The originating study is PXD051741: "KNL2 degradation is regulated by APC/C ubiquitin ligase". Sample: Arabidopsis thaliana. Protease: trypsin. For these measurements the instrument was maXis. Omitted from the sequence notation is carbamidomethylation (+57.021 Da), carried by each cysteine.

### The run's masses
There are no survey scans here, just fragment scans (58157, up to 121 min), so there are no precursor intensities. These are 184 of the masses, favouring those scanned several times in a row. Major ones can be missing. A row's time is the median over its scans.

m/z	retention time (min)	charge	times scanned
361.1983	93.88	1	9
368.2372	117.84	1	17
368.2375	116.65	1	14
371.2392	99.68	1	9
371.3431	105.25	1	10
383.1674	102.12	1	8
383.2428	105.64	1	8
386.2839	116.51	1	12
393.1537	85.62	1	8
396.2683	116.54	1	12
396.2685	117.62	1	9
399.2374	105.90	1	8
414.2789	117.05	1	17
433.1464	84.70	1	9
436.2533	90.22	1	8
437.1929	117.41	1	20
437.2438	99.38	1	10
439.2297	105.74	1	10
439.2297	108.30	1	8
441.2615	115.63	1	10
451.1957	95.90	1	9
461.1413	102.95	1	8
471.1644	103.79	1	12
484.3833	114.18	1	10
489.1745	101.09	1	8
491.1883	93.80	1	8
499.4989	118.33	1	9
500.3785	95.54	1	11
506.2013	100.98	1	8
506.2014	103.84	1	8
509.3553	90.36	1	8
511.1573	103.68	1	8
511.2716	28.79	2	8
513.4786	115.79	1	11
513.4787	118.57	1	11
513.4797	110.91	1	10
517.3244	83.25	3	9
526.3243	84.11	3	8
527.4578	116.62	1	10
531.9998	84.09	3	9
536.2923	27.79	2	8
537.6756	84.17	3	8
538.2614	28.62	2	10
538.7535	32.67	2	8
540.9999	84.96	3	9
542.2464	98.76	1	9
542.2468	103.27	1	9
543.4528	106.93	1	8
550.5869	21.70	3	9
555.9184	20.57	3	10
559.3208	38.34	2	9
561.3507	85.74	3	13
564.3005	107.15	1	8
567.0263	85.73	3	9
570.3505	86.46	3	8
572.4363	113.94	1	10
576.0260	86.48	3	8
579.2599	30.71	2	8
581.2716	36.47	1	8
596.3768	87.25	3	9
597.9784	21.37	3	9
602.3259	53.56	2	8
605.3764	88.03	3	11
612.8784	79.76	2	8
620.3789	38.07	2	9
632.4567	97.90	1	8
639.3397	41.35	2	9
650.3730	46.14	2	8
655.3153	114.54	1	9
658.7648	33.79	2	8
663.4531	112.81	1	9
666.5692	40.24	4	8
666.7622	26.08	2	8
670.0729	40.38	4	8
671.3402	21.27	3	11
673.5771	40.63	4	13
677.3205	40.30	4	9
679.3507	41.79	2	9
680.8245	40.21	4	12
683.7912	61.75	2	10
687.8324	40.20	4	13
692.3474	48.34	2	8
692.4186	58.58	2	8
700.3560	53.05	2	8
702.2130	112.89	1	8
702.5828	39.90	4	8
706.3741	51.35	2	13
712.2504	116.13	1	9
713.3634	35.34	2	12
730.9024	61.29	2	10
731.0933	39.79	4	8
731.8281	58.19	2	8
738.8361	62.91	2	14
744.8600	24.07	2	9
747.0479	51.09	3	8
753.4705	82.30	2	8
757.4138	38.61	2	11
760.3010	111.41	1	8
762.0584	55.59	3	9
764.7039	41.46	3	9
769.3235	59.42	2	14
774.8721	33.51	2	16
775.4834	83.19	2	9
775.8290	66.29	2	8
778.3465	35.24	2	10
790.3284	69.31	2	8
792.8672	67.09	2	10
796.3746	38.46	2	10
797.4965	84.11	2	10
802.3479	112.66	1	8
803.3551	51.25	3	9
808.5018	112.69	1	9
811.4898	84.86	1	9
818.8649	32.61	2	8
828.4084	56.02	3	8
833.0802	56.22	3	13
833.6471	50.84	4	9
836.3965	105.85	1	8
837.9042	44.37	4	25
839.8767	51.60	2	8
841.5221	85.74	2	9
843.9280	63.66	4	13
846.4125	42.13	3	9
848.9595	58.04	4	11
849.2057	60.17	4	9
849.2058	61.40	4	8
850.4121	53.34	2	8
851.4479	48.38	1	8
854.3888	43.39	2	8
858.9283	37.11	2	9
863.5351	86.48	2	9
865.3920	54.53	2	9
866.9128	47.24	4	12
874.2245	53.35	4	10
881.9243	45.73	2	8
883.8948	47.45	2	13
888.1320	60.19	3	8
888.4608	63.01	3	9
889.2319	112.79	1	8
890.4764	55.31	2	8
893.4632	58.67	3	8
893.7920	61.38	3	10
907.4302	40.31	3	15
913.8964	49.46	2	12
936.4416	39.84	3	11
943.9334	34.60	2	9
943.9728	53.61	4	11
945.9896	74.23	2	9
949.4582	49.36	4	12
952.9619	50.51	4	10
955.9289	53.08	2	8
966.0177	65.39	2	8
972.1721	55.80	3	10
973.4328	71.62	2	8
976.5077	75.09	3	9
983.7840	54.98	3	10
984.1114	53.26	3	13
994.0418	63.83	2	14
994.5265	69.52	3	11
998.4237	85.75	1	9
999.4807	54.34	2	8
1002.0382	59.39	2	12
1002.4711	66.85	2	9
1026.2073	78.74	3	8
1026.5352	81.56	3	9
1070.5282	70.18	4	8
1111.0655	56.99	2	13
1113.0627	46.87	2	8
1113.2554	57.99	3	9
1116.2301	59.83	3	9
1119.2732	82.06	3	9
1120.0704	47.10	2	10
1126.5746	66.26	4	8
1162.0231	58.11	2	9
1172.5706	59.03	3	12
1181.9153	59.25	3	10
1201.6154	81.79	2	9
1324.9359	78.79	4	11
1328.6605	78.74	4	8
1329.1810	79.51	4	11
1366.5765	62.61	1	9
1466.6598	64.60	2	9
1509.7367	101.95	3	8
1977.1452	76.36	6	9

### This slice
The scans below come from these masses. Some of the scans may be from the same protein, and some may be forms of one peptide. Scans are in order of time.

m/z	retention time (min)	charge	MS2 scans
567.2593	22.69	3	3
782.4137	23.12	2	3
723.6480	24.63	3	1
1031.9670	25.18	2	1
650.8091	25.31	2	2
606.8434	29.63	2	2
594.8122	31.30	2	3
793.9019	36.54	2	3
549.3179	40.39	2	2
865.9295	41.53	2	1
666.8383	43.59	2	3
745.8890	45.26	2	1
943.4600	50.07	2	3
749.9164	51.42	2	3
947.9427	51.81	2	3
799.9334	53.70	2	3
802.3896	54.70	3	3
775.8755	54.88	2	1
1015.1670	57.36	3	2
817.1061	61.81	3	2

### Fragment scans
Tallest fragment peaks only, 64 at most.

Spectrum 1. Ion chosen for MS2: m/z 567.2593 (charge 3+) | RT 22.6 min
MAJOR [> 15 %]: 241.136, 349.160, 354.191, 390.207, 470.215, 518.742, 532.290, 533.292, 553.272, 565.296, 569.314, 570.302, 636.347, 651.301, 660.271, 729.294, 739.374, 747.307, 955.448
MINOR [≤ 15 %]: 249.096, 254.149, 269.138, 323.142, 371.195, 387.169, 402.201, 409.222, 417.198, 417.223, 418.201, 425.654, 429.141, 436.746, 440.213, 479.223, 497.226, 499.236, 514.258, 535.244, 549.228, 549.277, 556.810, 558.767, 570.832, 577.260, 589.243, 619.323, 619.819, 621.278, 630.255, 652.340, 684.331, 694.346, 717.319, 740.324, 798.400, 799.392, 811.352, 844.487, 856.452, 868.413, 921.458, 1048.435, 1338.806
Top candidate: YGGHSSASVDSVYQSR
Estimated confidence: 90%
Annotation:
y3: 390.207
y4: 553.272
b6: 589.243
y5: 652.340
b7: 660.271
b8-H2O: 729.294
y6: 739.374
b8: 747.307
b11: 1048.435

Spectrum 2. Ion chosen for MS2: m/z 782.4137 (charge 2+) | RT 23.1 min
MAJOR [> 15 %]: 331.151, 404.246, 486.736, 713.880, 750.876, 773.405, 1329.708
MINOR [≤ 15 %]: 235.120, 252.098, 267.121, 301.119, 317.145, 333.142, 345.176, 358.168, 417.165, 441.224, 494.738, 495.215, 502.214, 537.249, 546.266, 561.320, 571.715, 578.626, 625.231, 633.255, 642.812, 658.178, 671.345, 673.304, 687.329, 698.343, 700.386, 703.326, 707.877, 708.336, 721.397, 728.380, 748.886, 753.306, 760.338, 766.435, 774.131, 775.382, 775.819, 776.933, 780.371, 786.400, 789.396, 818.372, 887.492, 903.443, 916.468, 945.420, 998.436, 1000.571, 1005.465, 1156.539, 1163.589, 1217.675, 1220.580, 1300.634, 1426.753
Top candidate: HPNSQIQNAAVSAVK
Estimated confidence: 90%
Annotation:
b2: 235.120
b3-H2O: 331.151
y4: 404.246
b9-H2O(2+): 486.736
y14(2+): 713.880
parent-H2O(2+): 773.405
y9: 887.492
y10: 1000.571
b13-H2O: 1300.634
y13: 1329.708
y14: 1426.753

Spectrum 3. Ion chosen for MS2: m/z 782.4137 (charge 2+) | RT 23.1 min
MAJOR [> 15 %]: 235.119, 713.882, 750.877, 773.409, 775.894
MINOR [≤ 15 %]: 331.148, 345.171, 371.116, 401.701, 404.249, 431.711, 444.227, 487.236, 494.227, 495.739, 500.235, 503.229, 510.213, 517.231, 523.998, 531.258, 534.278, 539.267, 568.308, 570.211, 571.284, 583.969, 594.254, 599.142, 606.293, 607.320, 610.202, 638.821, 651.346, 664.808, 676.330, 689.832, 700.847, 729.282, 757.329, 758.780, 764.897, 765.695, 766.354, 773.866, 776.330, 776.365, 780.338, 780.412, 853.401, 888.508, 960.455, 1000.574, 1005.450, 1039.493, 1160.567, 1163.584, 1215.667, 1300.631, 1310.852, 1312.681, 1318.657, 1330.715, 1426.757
Same precursor as scan 2 and at about the same time. Recurring here: that scan's b2, y4, y10, y14 and y14(2+).
Top candidate: HPNSQIQNAAVSAVK
Estimated confidence: 99%
Annotation:
b2: 235.119
b3-H2O: 331.148
y4: 404.249
b9(2+): 495.739
b10(2+): 531.258
b14-NH3(2+): 700.847
y14(2+): 713.882
parent-H2O(2+): 773.409
y10: 1000.574
b11: 1160.567
y12: 1215.667
b13-H2O: 1300.631
y13-NH3: 1312.681
b13: 1318.657
y14: 1426.757

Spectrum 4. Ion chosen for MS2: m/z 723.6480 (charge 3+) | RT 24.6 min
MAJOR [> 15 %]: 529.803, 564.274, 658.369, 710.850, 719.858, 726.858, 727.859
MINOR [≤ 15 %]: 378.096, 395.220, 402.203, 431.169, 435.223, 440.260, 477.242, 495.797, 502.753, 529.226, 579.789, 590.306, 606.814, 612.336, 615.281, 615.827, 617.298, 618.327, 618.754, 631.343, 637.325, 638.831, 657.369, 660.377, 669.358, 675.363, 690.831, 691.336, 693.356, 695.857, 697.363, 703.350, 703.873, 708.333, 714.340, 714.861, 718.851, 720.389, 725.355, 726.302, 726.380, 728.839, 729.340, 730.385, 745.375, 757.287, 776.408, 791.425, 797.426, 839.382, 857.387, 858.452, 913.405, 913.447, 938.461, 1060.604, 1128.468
Top candidate: SIGHTDDINSDTGEYSSQSR
Estimated confidence: 90%
Annotation:
y4: 477.242
y5: 564.274
b7: 726.302
b8: 839.382
y8: 913.405

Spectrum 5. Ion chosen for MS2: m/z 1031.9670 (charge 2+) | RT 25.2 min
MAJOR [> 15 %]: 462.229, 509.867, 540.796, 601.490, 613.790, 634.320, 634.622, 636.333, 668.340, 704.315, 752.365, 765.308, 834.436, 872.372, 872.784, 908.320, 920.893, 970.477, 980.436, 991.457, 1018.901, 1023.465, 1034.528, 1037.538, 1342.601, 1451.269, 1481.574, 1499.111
Top candidate: YVAQTASLSENM[Oxidation]STSSSQR
Estimated confidence: 55%
Annotation:
b4: 462.229
b6: 634.320
b7-NH3: 704.315
y7: 752.365
b8: 834.436
parent-NH3(2+): 1023.465
y12: 1342.601

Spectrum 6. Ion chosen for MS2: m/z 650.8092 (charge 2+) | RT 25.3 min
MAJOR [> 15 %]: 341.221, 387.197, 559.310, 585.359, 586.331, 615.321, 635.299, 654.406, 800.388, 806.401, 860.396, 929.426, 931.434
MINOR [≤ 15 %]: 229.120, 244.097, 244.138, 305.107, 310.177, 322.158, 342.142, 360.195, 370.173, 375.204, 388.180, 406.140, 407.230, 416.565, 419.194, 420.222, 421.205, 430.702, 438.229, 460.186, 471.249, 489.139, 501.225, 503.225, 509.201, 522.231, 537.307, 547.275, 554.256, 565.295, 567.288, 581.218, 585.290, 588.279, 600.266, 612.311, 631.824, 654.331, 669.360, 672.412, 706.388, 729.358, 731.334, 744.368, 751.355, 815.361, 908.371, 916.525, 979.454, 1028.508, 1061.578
Top candidate: SGQVEANLDPDR
Estimated confidence: 99%
Annotation:
y3-NH3: 370.173
y3: 387.197
b5: 501.225
b6-H2O: 554.256
y5: 615.321
y6: 729.358
y7: 800.388
y8: 929.426
y9: 1028.508

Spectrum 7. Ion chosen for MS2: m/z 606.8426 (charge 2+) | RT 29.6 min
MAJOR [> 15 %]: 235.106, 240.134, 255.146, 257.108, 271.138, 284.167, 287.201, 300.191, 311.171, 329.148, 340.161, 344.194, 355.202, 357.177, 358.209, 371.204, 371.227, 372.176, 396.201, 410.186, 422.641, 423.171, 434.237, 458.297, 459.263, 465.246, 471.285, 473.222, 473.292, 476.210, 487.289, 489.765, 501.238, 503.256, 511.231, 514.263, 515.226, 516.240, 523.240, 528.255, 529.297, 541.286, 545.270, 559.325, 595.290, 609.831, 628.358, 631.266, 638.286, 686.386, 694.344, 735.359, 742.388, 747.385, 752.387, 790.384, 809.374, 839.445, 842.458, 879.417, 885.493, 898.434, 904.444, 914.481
Top candidate: EKLEEILPNK
Estimated confidence: 85%
Annotation:
b2-H2O: 240.134
y3: 358.209
b3: 371.227
y4: 471.285
b6: 742.388
y7: 842.458

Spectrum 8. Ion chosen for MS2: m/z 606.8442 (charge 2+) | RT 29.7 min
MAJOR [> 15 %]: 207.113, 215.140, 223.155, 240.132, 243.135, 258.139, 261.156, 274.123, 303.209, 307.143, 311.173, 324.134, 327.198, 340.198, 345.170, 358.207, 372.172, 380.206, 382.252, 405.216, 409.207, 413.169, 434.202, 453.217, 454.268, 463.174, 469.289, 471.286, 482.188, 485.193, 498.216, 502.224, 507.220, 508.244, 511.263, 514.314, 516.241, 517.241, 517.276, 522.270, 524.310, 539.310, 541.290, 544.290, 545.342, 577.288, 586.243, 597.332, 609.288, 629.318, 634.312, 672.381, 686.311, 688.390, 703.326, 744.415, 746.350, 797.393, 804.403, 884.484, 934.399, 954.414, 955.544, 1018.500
Top candidate: EKLEEILPNK
Estimated confidence: 90%
Annotation:
b2-H2O: 240.132
y2: 261.156
y3-H2O: 340.198
y3: 358.207
y4-NH3: 454.268
y4: 471.286
b5: 629.318
y8: 955.544

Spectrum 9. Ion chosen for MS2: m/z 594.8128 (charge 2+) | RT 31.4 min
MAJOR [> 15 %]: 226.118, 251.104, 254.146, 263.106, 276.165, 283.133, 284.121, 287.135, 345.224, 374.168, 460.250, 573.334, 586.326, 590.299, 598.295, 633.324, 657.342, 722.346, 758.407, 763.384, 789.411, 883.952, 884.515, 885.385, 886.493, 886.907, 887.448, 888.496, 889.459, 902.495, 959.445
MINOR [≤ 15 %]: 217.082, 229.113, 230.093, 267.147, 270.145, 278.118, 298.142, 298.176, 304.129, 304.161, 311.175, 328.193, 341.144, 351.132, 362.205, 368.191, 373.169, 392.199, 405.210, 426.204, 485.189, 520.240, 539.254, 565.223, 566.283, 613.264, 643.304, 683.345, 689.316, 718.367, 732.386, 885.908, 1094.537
Top candidate: TGQIGVLEDTR
Estimated confidence: 99%
Annotation:
y2: 276.165
b3: 287.135
y3-NH3: 374.168
y4: 520.240
y5: 633.324
y6: 732.386
y7: 789.411
y8: 902.495

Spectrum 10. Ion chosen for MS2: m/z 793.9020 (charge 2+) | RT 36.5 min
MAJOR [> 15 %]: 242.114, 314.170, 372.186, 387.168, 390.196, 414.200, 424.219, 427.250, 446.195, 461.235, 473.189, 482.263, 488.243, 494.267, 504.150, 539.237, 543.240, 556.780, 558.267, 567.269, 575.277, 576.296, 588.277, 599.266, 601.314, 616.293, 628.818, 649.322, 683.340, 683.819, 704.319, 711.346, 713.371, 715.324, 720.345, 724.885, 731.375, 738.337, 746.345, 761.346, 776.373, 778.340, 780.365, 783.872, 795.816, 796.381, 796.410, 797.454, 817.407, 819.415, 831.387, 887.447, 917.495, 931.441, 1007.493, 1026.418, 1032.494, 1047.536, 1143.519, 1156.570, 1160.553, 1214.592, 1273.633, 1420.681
Top candidate: ALELQTNIENAGGEK
Estimated confidence: 99%
Annotation:
b3: 314.170
y4-H2O: 372.186
y4: 390.196
b4: 427.250
y5: 461.235
y6: 575.277
y7: 704.319
y8: 817.407
y9: 931.441
y10: 1032.494
y11-NH3: 1143.519
y11: 1160.553
y12: 1273.633

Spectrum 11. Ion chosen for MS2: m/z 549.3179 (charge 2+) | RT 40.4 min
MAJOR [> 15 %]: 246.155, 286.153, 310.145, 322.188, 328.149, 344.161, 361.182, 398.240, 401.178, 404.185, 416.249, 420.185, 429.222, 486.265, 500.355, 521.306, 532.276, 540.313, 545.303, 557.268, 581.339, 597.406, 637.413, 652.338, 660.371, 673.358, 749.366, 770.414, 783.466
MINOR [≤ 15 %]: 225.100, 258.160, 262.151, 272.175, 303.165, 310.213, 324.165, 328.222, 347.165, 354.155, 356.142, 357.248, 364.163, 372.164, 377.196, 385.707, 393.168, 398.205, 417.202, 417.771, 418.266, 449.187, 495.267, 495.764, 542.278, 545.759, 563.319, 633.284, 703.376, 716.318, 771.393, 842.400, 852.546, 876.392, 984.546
Top candidate: LTLPQAIDAR
Estimated confidence: 99%
Annotation:
y2: 246.155
b3-H2O: 310.213
b3: 328.222
y3-NH3: 344.161
y3: 361.182
y7-NH3(2+): 377.196
y7(2+): 385.707
parent-H2O(2+): 540.313
y5: 545.303
y6: 673.358
y7: 770.414
y9: 984.546

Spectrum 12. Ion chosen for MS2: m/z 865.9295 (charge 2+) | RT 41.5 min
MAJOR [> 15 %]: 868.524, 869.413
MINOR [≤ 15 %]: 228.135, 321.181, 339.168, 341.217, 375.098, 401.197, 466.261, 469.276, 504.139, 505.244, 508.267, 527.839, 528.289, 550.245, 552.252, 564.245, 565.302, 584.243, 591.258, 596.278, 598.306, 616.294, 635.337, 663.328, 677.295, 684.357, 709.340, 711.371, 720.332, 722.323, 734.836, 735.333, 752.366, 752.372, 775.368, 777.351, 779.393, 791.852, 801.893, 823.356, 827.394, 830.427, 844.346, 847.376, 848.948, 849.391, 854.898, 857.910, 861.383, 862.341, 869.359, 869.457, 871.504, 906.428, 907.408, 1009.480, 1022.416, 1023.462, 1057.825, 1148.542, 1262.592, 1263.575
Top candidate: GAVLQNQLDELDNSSK
Estimated confidence: 90%
Annotation:
b3: 228.135
y3: 321.181
b4: 341.217
b5: 469.276
y5: 550.245
b6-H2O: 565.302
y6: 663.328
b7: 711.371
y13(2+): 752.366
y14(2+): 801.893
y8: 907.408
y10: 1148.542
y11: 1262.592

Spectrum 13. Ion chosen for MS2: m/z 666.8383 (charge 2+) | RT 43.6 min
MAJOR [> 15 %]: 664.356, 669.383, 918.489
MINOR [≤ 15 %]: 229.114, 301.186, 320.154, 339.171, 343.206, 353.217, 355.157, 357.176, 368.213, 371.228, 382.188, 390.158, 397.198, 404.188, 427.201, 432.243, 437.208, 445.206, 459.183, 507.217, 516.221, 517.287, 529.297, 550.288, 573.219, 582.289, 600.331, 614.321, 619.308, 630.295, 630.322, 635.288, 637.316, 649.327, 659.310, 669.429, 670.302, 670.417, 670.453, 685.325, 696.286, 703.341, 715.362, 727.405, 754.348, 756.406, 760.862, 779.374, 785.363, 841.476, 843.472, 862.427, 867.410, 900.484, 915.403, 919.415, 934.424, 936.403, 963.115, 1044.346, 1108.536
Top candidate: LDQ[Deamidated]IFDAPDAVK
Estimated confidence: 50%
Other candidates: LDQIFDAPDAVK with an M+1 precursor, probability 40%
The 1 Da shift has two readings: isotope or deamidation.
Annotation, taking the likeliest candidate:
b2: 229.114
y4: 432.243
y5: 529.297
y6: 600.331
y7: 715.362
y8: 862.427

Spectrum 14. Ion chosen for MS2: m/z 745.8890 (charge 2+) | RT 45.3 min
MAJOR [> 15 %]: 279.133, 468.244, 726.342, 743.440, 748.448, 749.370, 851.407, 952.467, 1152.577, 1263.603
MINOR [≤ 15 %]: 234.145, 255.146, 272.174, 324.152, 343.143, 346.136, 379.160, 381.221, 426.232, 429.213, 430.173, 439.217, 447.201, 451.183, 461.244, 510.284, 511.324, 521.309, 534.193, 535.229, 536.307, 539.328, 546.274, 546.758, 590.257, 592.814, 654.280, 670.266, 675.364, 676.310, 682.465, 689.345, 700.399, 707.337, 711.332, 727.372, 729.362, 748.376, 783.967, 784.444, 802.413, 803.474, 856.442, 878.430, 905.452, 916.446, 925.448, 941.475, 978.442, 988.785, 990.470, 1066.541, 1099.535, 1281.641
Top candidate: LPQSITGEEFLEK
Estimated confidence: 99%
Annotation:
b4: 426.232
a5: 511.324
b5-H2O: 521.309
y4: 536.307
b5: 539.328
y12(2+): 689.345
y7: 851.407
y8: 952.467
y10: 1152.577
y11-NH3: 1263.603

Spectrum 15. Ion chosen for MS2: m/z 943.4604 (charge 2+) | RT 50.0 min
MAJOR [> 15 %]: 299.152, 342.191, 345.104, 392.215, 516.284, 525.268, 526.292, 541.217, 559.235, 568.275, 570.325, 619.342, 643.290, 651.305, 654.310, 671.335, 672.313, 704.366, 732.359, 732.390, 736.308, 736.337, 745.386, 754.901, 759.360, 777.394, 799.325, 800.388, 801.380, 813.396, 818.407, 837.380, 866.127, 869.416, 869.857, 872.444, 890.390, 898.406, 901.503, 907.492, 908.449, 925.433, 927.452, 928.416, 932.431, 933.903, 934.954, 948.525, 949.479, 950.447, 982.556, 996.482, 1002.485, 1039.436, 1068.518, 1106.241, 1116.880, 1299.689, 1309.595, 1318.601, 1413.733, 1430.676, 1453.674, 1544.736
Top candidate: EVLNSQFGLEDSYIGSK
Estimated confidence: 90%
Annotation:
b5-H2O: 525.268
b6-NH3: 654.310
b6: 671.335
b7-H2O: 800.388
b7-NH3: 801.380
b7: 818.407
y8: 898.406
parent-NH3(2+): 934.954
y10: 1068.518
y13: 1430.676
y14: 1544.736

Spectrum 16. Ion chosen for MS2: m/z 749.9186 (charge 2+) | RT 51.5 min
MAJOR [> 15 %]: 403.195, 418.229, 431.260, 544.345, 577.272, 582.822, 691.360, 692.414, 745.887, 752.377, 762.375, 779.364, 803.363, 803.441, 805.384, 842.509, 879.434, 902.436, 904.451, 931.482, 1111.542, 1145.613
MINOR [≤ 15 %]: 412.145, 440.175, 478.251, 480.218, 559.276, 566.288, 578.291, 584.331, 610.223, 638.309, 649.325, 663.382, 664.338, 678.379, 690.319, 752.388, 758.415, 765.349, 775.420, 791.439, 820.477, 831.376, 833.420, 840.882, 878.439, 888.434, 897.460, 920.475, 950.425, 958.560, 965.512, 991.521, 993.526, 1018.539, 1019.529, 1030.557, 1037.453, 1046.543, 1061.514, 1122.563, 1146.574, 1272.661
Top candidate: ILQNNLPDGIFVR
Estimated confidence: 50%
Annotation:
b5-NH3: 566.288
y7: 803.441
b9: 965.512
y9: 1030.557
y11: 1272.661

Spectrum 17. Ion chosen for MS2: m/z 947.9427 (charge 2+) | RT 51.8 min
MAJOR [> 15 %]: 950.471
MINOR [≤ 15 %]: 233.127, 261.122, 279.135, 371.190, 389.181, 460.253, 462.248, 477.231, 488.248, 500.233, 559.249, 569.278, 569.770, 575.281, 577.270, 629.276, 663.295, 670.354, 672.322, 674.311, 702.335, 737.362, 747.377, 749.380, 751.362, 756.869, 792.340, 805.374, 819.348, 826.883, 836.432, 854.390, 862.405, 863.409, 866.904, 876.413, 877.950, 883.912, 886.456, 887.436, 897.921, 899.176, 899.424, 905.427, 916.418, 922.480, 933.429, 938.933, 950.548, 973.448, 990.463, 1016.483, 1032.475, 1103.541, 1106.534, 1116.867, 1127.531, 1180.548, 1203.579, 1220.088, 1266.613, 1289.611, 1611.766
Top candidate: LEQEEYIQDGIDWTR
Estimated confidence: 99%
Annotation:
b3: 371.190
y3: 462.248
b4: 500.233
y4: 577.270
b5: 629.276
y6: 747.377
b6: 792.340
y13(2+): 826.883
y7: 862.405
b7: 905.427
parent-H2O(2+): 938.933
y8-NH3: 973.448
y8: 990.463
y9: 1103.541
y10: 1266.613

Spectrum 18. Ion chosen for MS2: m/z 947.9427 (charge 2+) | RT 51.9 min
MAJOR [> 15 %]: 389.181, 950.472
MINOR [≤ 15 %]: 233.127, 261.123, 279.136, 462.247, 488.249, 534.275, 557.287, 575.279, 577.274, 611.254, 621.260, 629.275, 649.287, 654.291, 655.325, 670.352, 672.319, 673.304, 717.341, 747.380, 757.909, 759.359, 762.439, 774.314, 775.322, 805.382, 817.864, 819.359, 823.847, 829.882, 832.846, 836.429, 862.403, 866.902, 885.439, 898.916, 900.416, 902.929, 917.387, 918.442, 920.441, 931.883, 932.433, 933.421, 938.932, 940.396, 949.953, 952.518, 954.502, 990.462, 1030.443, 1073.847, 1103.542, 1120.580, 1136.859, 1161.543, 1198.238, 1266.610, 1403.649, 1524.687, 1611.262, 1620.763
Same precursor as scan 17 and at about the same time. Recurring here: scan 17's b5, y3, y4, y6, y7, y8, y9 and y10.
Top candidate: LEQEEYIQDGIDWTR
Estimated confidence: 99%
Annotation:
y3: 462.247
y4: 577.274
b5: 629.275
y6: 747.380
b6-NH3: 775.322
y13-H2O(2+): 817.864
y7: 862.403
parent-H2O(2+): 938.932
y8: 990.462
y9: 1103.542
y10: 1266.610
y12: 1524.687

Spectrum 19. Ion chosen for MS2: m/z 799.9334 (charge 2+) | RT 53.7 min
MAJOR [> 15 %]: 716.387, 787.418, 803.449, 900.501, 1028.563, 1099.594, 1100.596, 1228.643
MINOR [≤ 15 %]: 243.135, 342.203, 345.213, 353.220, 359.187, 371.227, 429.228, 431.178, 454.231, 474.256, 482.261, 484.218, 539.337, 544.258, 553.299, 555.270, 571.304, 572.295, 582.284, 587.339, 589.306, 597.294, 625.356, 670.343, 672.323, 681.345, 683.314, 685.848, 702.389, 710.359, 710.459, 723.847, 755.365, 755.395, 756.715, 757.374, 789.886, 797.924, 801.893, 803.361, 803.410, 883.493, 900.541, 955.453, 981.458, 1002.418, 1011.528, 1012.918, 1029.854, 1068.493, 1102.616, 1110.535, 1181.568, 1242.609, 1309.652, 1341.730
Top candidate: ASVLEAQLAELETPK
Estimated confidence: 99%
Annotation:
int. VLE: 342.203
y3: 345.213
b4-H2O: 353.220
b4: 371.227
y4: 474.256
b5-H2O: 482.261
b6-H2O: 553.299
b6: 571.304
y5: 587.339
b7-H2O: 681.345
y6: 716.387
y7: 787.418
b9: 883.493
y8: 900.501
y9-NH3: 1011.528
y9: 1028.563
y10: 1099.594
y10 M+1: 1100.596
y11: 1228.643
y12: 1341.730

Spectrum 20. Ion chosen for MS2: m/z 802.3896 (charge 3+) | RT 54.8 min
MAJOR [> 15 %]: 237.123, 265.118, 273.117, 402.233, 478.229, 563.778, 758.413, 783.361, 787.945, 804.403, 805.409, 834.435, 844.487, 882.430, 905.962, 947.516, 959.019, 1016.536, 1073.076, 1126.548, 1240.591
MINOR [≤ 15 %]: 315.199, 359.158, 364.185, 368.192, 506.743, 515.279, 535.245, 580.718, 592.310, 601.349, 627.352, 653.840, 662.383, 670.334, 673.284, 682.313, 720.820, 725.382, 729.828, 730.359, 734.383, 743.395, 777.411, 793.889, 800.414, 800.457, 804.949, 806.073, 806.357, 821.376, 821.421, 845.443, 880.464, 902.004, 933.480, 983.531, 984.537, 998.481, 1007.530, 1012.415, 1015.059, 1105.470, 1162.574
Top candidate: SASVSHAPQDSYDLLGDFISPAK
Estimated confidence: 90%
Annotation:
y3: 315.199
y4: 402.233
y6: 662.383
b13(2+): 673.284
b14-H2O(2+): 720.820
b14(2+): 729.828
y7: 777.411
y8: 834.435
y9: 947.516

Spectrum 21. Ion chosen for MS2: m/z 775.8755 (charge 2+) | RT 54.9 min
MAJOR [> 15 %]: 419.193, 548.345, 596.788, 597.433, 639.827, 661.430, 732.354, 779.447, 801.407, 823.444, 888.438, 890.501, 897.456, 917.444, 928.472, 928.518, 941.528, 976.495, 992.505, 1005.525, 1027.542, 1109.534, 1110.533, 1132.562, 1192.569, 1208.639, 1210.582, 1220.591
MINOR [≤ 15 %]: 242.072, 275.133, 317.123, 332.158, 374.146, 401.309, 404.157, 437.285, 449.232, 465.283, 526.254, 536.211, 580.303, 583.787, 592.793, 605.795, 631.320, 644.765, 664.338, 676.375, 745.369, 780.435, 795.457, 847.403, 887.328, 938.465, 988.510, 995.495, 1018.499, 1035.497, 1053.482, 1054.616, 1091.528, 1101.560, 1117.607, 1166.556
Top candidate: SPFSPFSPLSVDDR
Estimated confidence: 90%
Annotation:
b3: 332.158
b4: 419.193
y13(2+): 732.354
y7: 801.407
b8: 847.403
y8: 888.438
y9-NH3: 1018.499
y9: 1035.497
y10: 1132.562

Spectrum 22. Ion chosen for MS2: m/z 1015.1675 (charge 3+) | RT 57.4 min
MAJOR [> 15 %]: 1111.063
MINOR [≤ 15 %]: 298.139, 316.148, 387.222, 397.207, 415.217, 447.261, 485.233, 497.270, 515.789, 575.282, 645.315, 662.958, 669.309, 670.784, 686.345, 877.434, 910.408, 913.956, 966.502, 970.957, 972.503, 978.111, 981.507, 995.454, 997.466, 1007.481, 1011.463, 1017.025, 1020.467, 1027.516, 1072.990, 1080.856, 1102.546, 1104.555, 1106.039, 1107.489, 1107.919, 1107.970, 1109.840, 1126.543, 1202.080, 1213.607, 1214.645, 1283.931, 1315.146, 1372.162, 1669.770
Top candidate: DLSVPEWYQVAGNEAGIPSVDQTQKPSK
Estimated confidence: 90%
Annotation:
b3-H2O: 298.139
b3: 316.148
a4: 387.222
b4-H2O: 397.207
b4: 415.217
y9(2+): 515.789
y18(2+): 913.956
y20(2+): 1027.516
y22(2+): 1202.080
y11: 1214.645
y24(2+): 1315.146

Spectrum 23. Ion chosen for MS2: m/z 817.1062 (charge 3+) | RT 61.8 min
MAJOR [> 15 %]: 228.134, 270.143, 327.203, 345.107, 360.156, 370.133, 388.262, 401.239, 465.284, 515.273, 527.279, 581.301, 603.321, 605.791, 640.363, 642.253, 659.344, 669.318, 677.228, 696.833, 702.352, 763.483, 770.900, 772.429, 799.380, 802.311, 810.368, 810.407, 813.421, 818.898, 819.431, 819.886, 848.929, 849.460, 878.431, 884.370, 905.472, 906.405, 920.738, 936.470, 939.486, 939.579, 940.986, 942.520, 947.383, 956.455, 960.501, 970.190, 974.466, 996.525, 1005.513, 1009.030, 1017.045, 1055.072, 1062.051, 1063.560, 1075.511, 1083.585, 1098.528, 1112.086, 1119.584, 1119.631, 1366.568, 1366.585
Top candidate: INVLEALASGTGVEHEIATQQLR
Estimated confidence: 90%
Annotation:
b2: 228.134
b3: 327.203
b6: 640.363
y15(2+): 813.421
y16(2+): 848.929
y17(2+): 905.472
y18(2+): 940.986
y19(2+): 1005.513
y20(2+): 1062.051

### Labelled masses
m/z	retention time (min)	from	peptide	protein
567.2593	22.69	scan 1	YGGHSSASVDSVYQSR	SMC5
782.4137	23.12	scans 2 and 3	HPNSQIQNAAVSAVK	TFCD
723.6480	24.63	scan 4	SIGHTDDINSDTGEYSSQSR	KIN14P
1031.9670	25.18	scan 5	YVAQTASLSENM[Oxidation]STSSSQR (uncertain)	TFCD, if the peptide is right
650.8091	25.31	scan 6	SGQVEANLDPDR	VIII-1
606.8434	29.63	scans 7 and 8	EKLEEILPNK	TFCD
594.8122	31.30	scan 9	TGQIGVLEDTR	VIII-1 (or a close relative)
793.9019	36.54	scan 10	ALELQTNIENAGGEK	Structural maintenance of chromosomes protein (A0A178ULI7)
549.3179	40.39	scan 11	LTLPQAIDAR	VIII-1
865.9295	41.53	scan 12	GAVLQNQLDELDNSSK	T13M11.5
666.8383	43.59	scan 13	LDQ[Deamidated]IFDAPDAVK (uncertain)	SMC5
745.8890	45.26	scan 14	LPQSITGEEFLEK	L-arabinokinase (A0A654FI53)
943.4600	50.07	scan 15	EVLNSQFGLEDSYIGSK	SMC5
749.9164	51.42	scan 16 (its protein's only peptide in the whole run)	ILQNNLPDGIFVR (uncertain)	UBC23, if the peptide is right (rests on one peptide)
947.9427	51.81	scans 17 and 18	LEQEEYIQDGIDWTR	VIII-1 (or a close relative)
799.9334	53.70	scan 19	ASVLEAQLAELETPK	T13M11.5
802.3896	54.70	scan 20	SASVSHAPQDSYDLLGDFISPAK	T13M11.5
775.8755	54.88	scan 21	SPFSPFSPLSVDDR	KIN14P
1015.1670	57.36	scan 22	DLSVPEWYQVAGNEAGIPSVDQTQKPSK	L-arabinokinase (A0A654FI53)
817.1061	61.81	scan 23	INVLEALASGTGVEHEIATQQLR	KIN14P

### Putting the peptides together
- Scans 1, 13 and 15: 3 peptides of Structural maintenance of chromosomes protein 5 (SMC5, Q9LFS8). These scans cover residues 535-563 and 594-609 of its 1053 residues.
- Scans 2, 3, 7 and 8: 2 peptides of Tubulin-folding cofactor D (TFCD, Q8L5R3). These scans cover residues 741-755 and 976-985 of its 1254 residues. Scan 5 may belong here too.
- Scans 4, 21 and 23: 3 peptides of Kinesin-like protein KIN-14P (KIN14P, Q0WN69). These scans cover residues 19-32, 189-211 and 892-911 of its 1025 residues.
- Scans 6, 9, 11, 17 and 18: 4 peptides of Myosin-1 (VIII-1, Q9LHE9). These scans cover residues 481-490, 563-577, 826-836 and 1100-1111 of its 1166 residues. 2 of the peptides could also come from a close relative.
- Scans 12, 19 and 20: 3 peptides of Uncharacterized protein T13M11.5 (T13M11.5, Q9SYA5). These scans cover residues 541-556, 802-816 and 849-871 of its 1188 residues.
- Scans 14 and 22: 2 peptides of L-arabinokinase (AN1_LOCUS14623, A0A654FI53). These scans cover residues 412-439 and 798-810 of its 973 residues.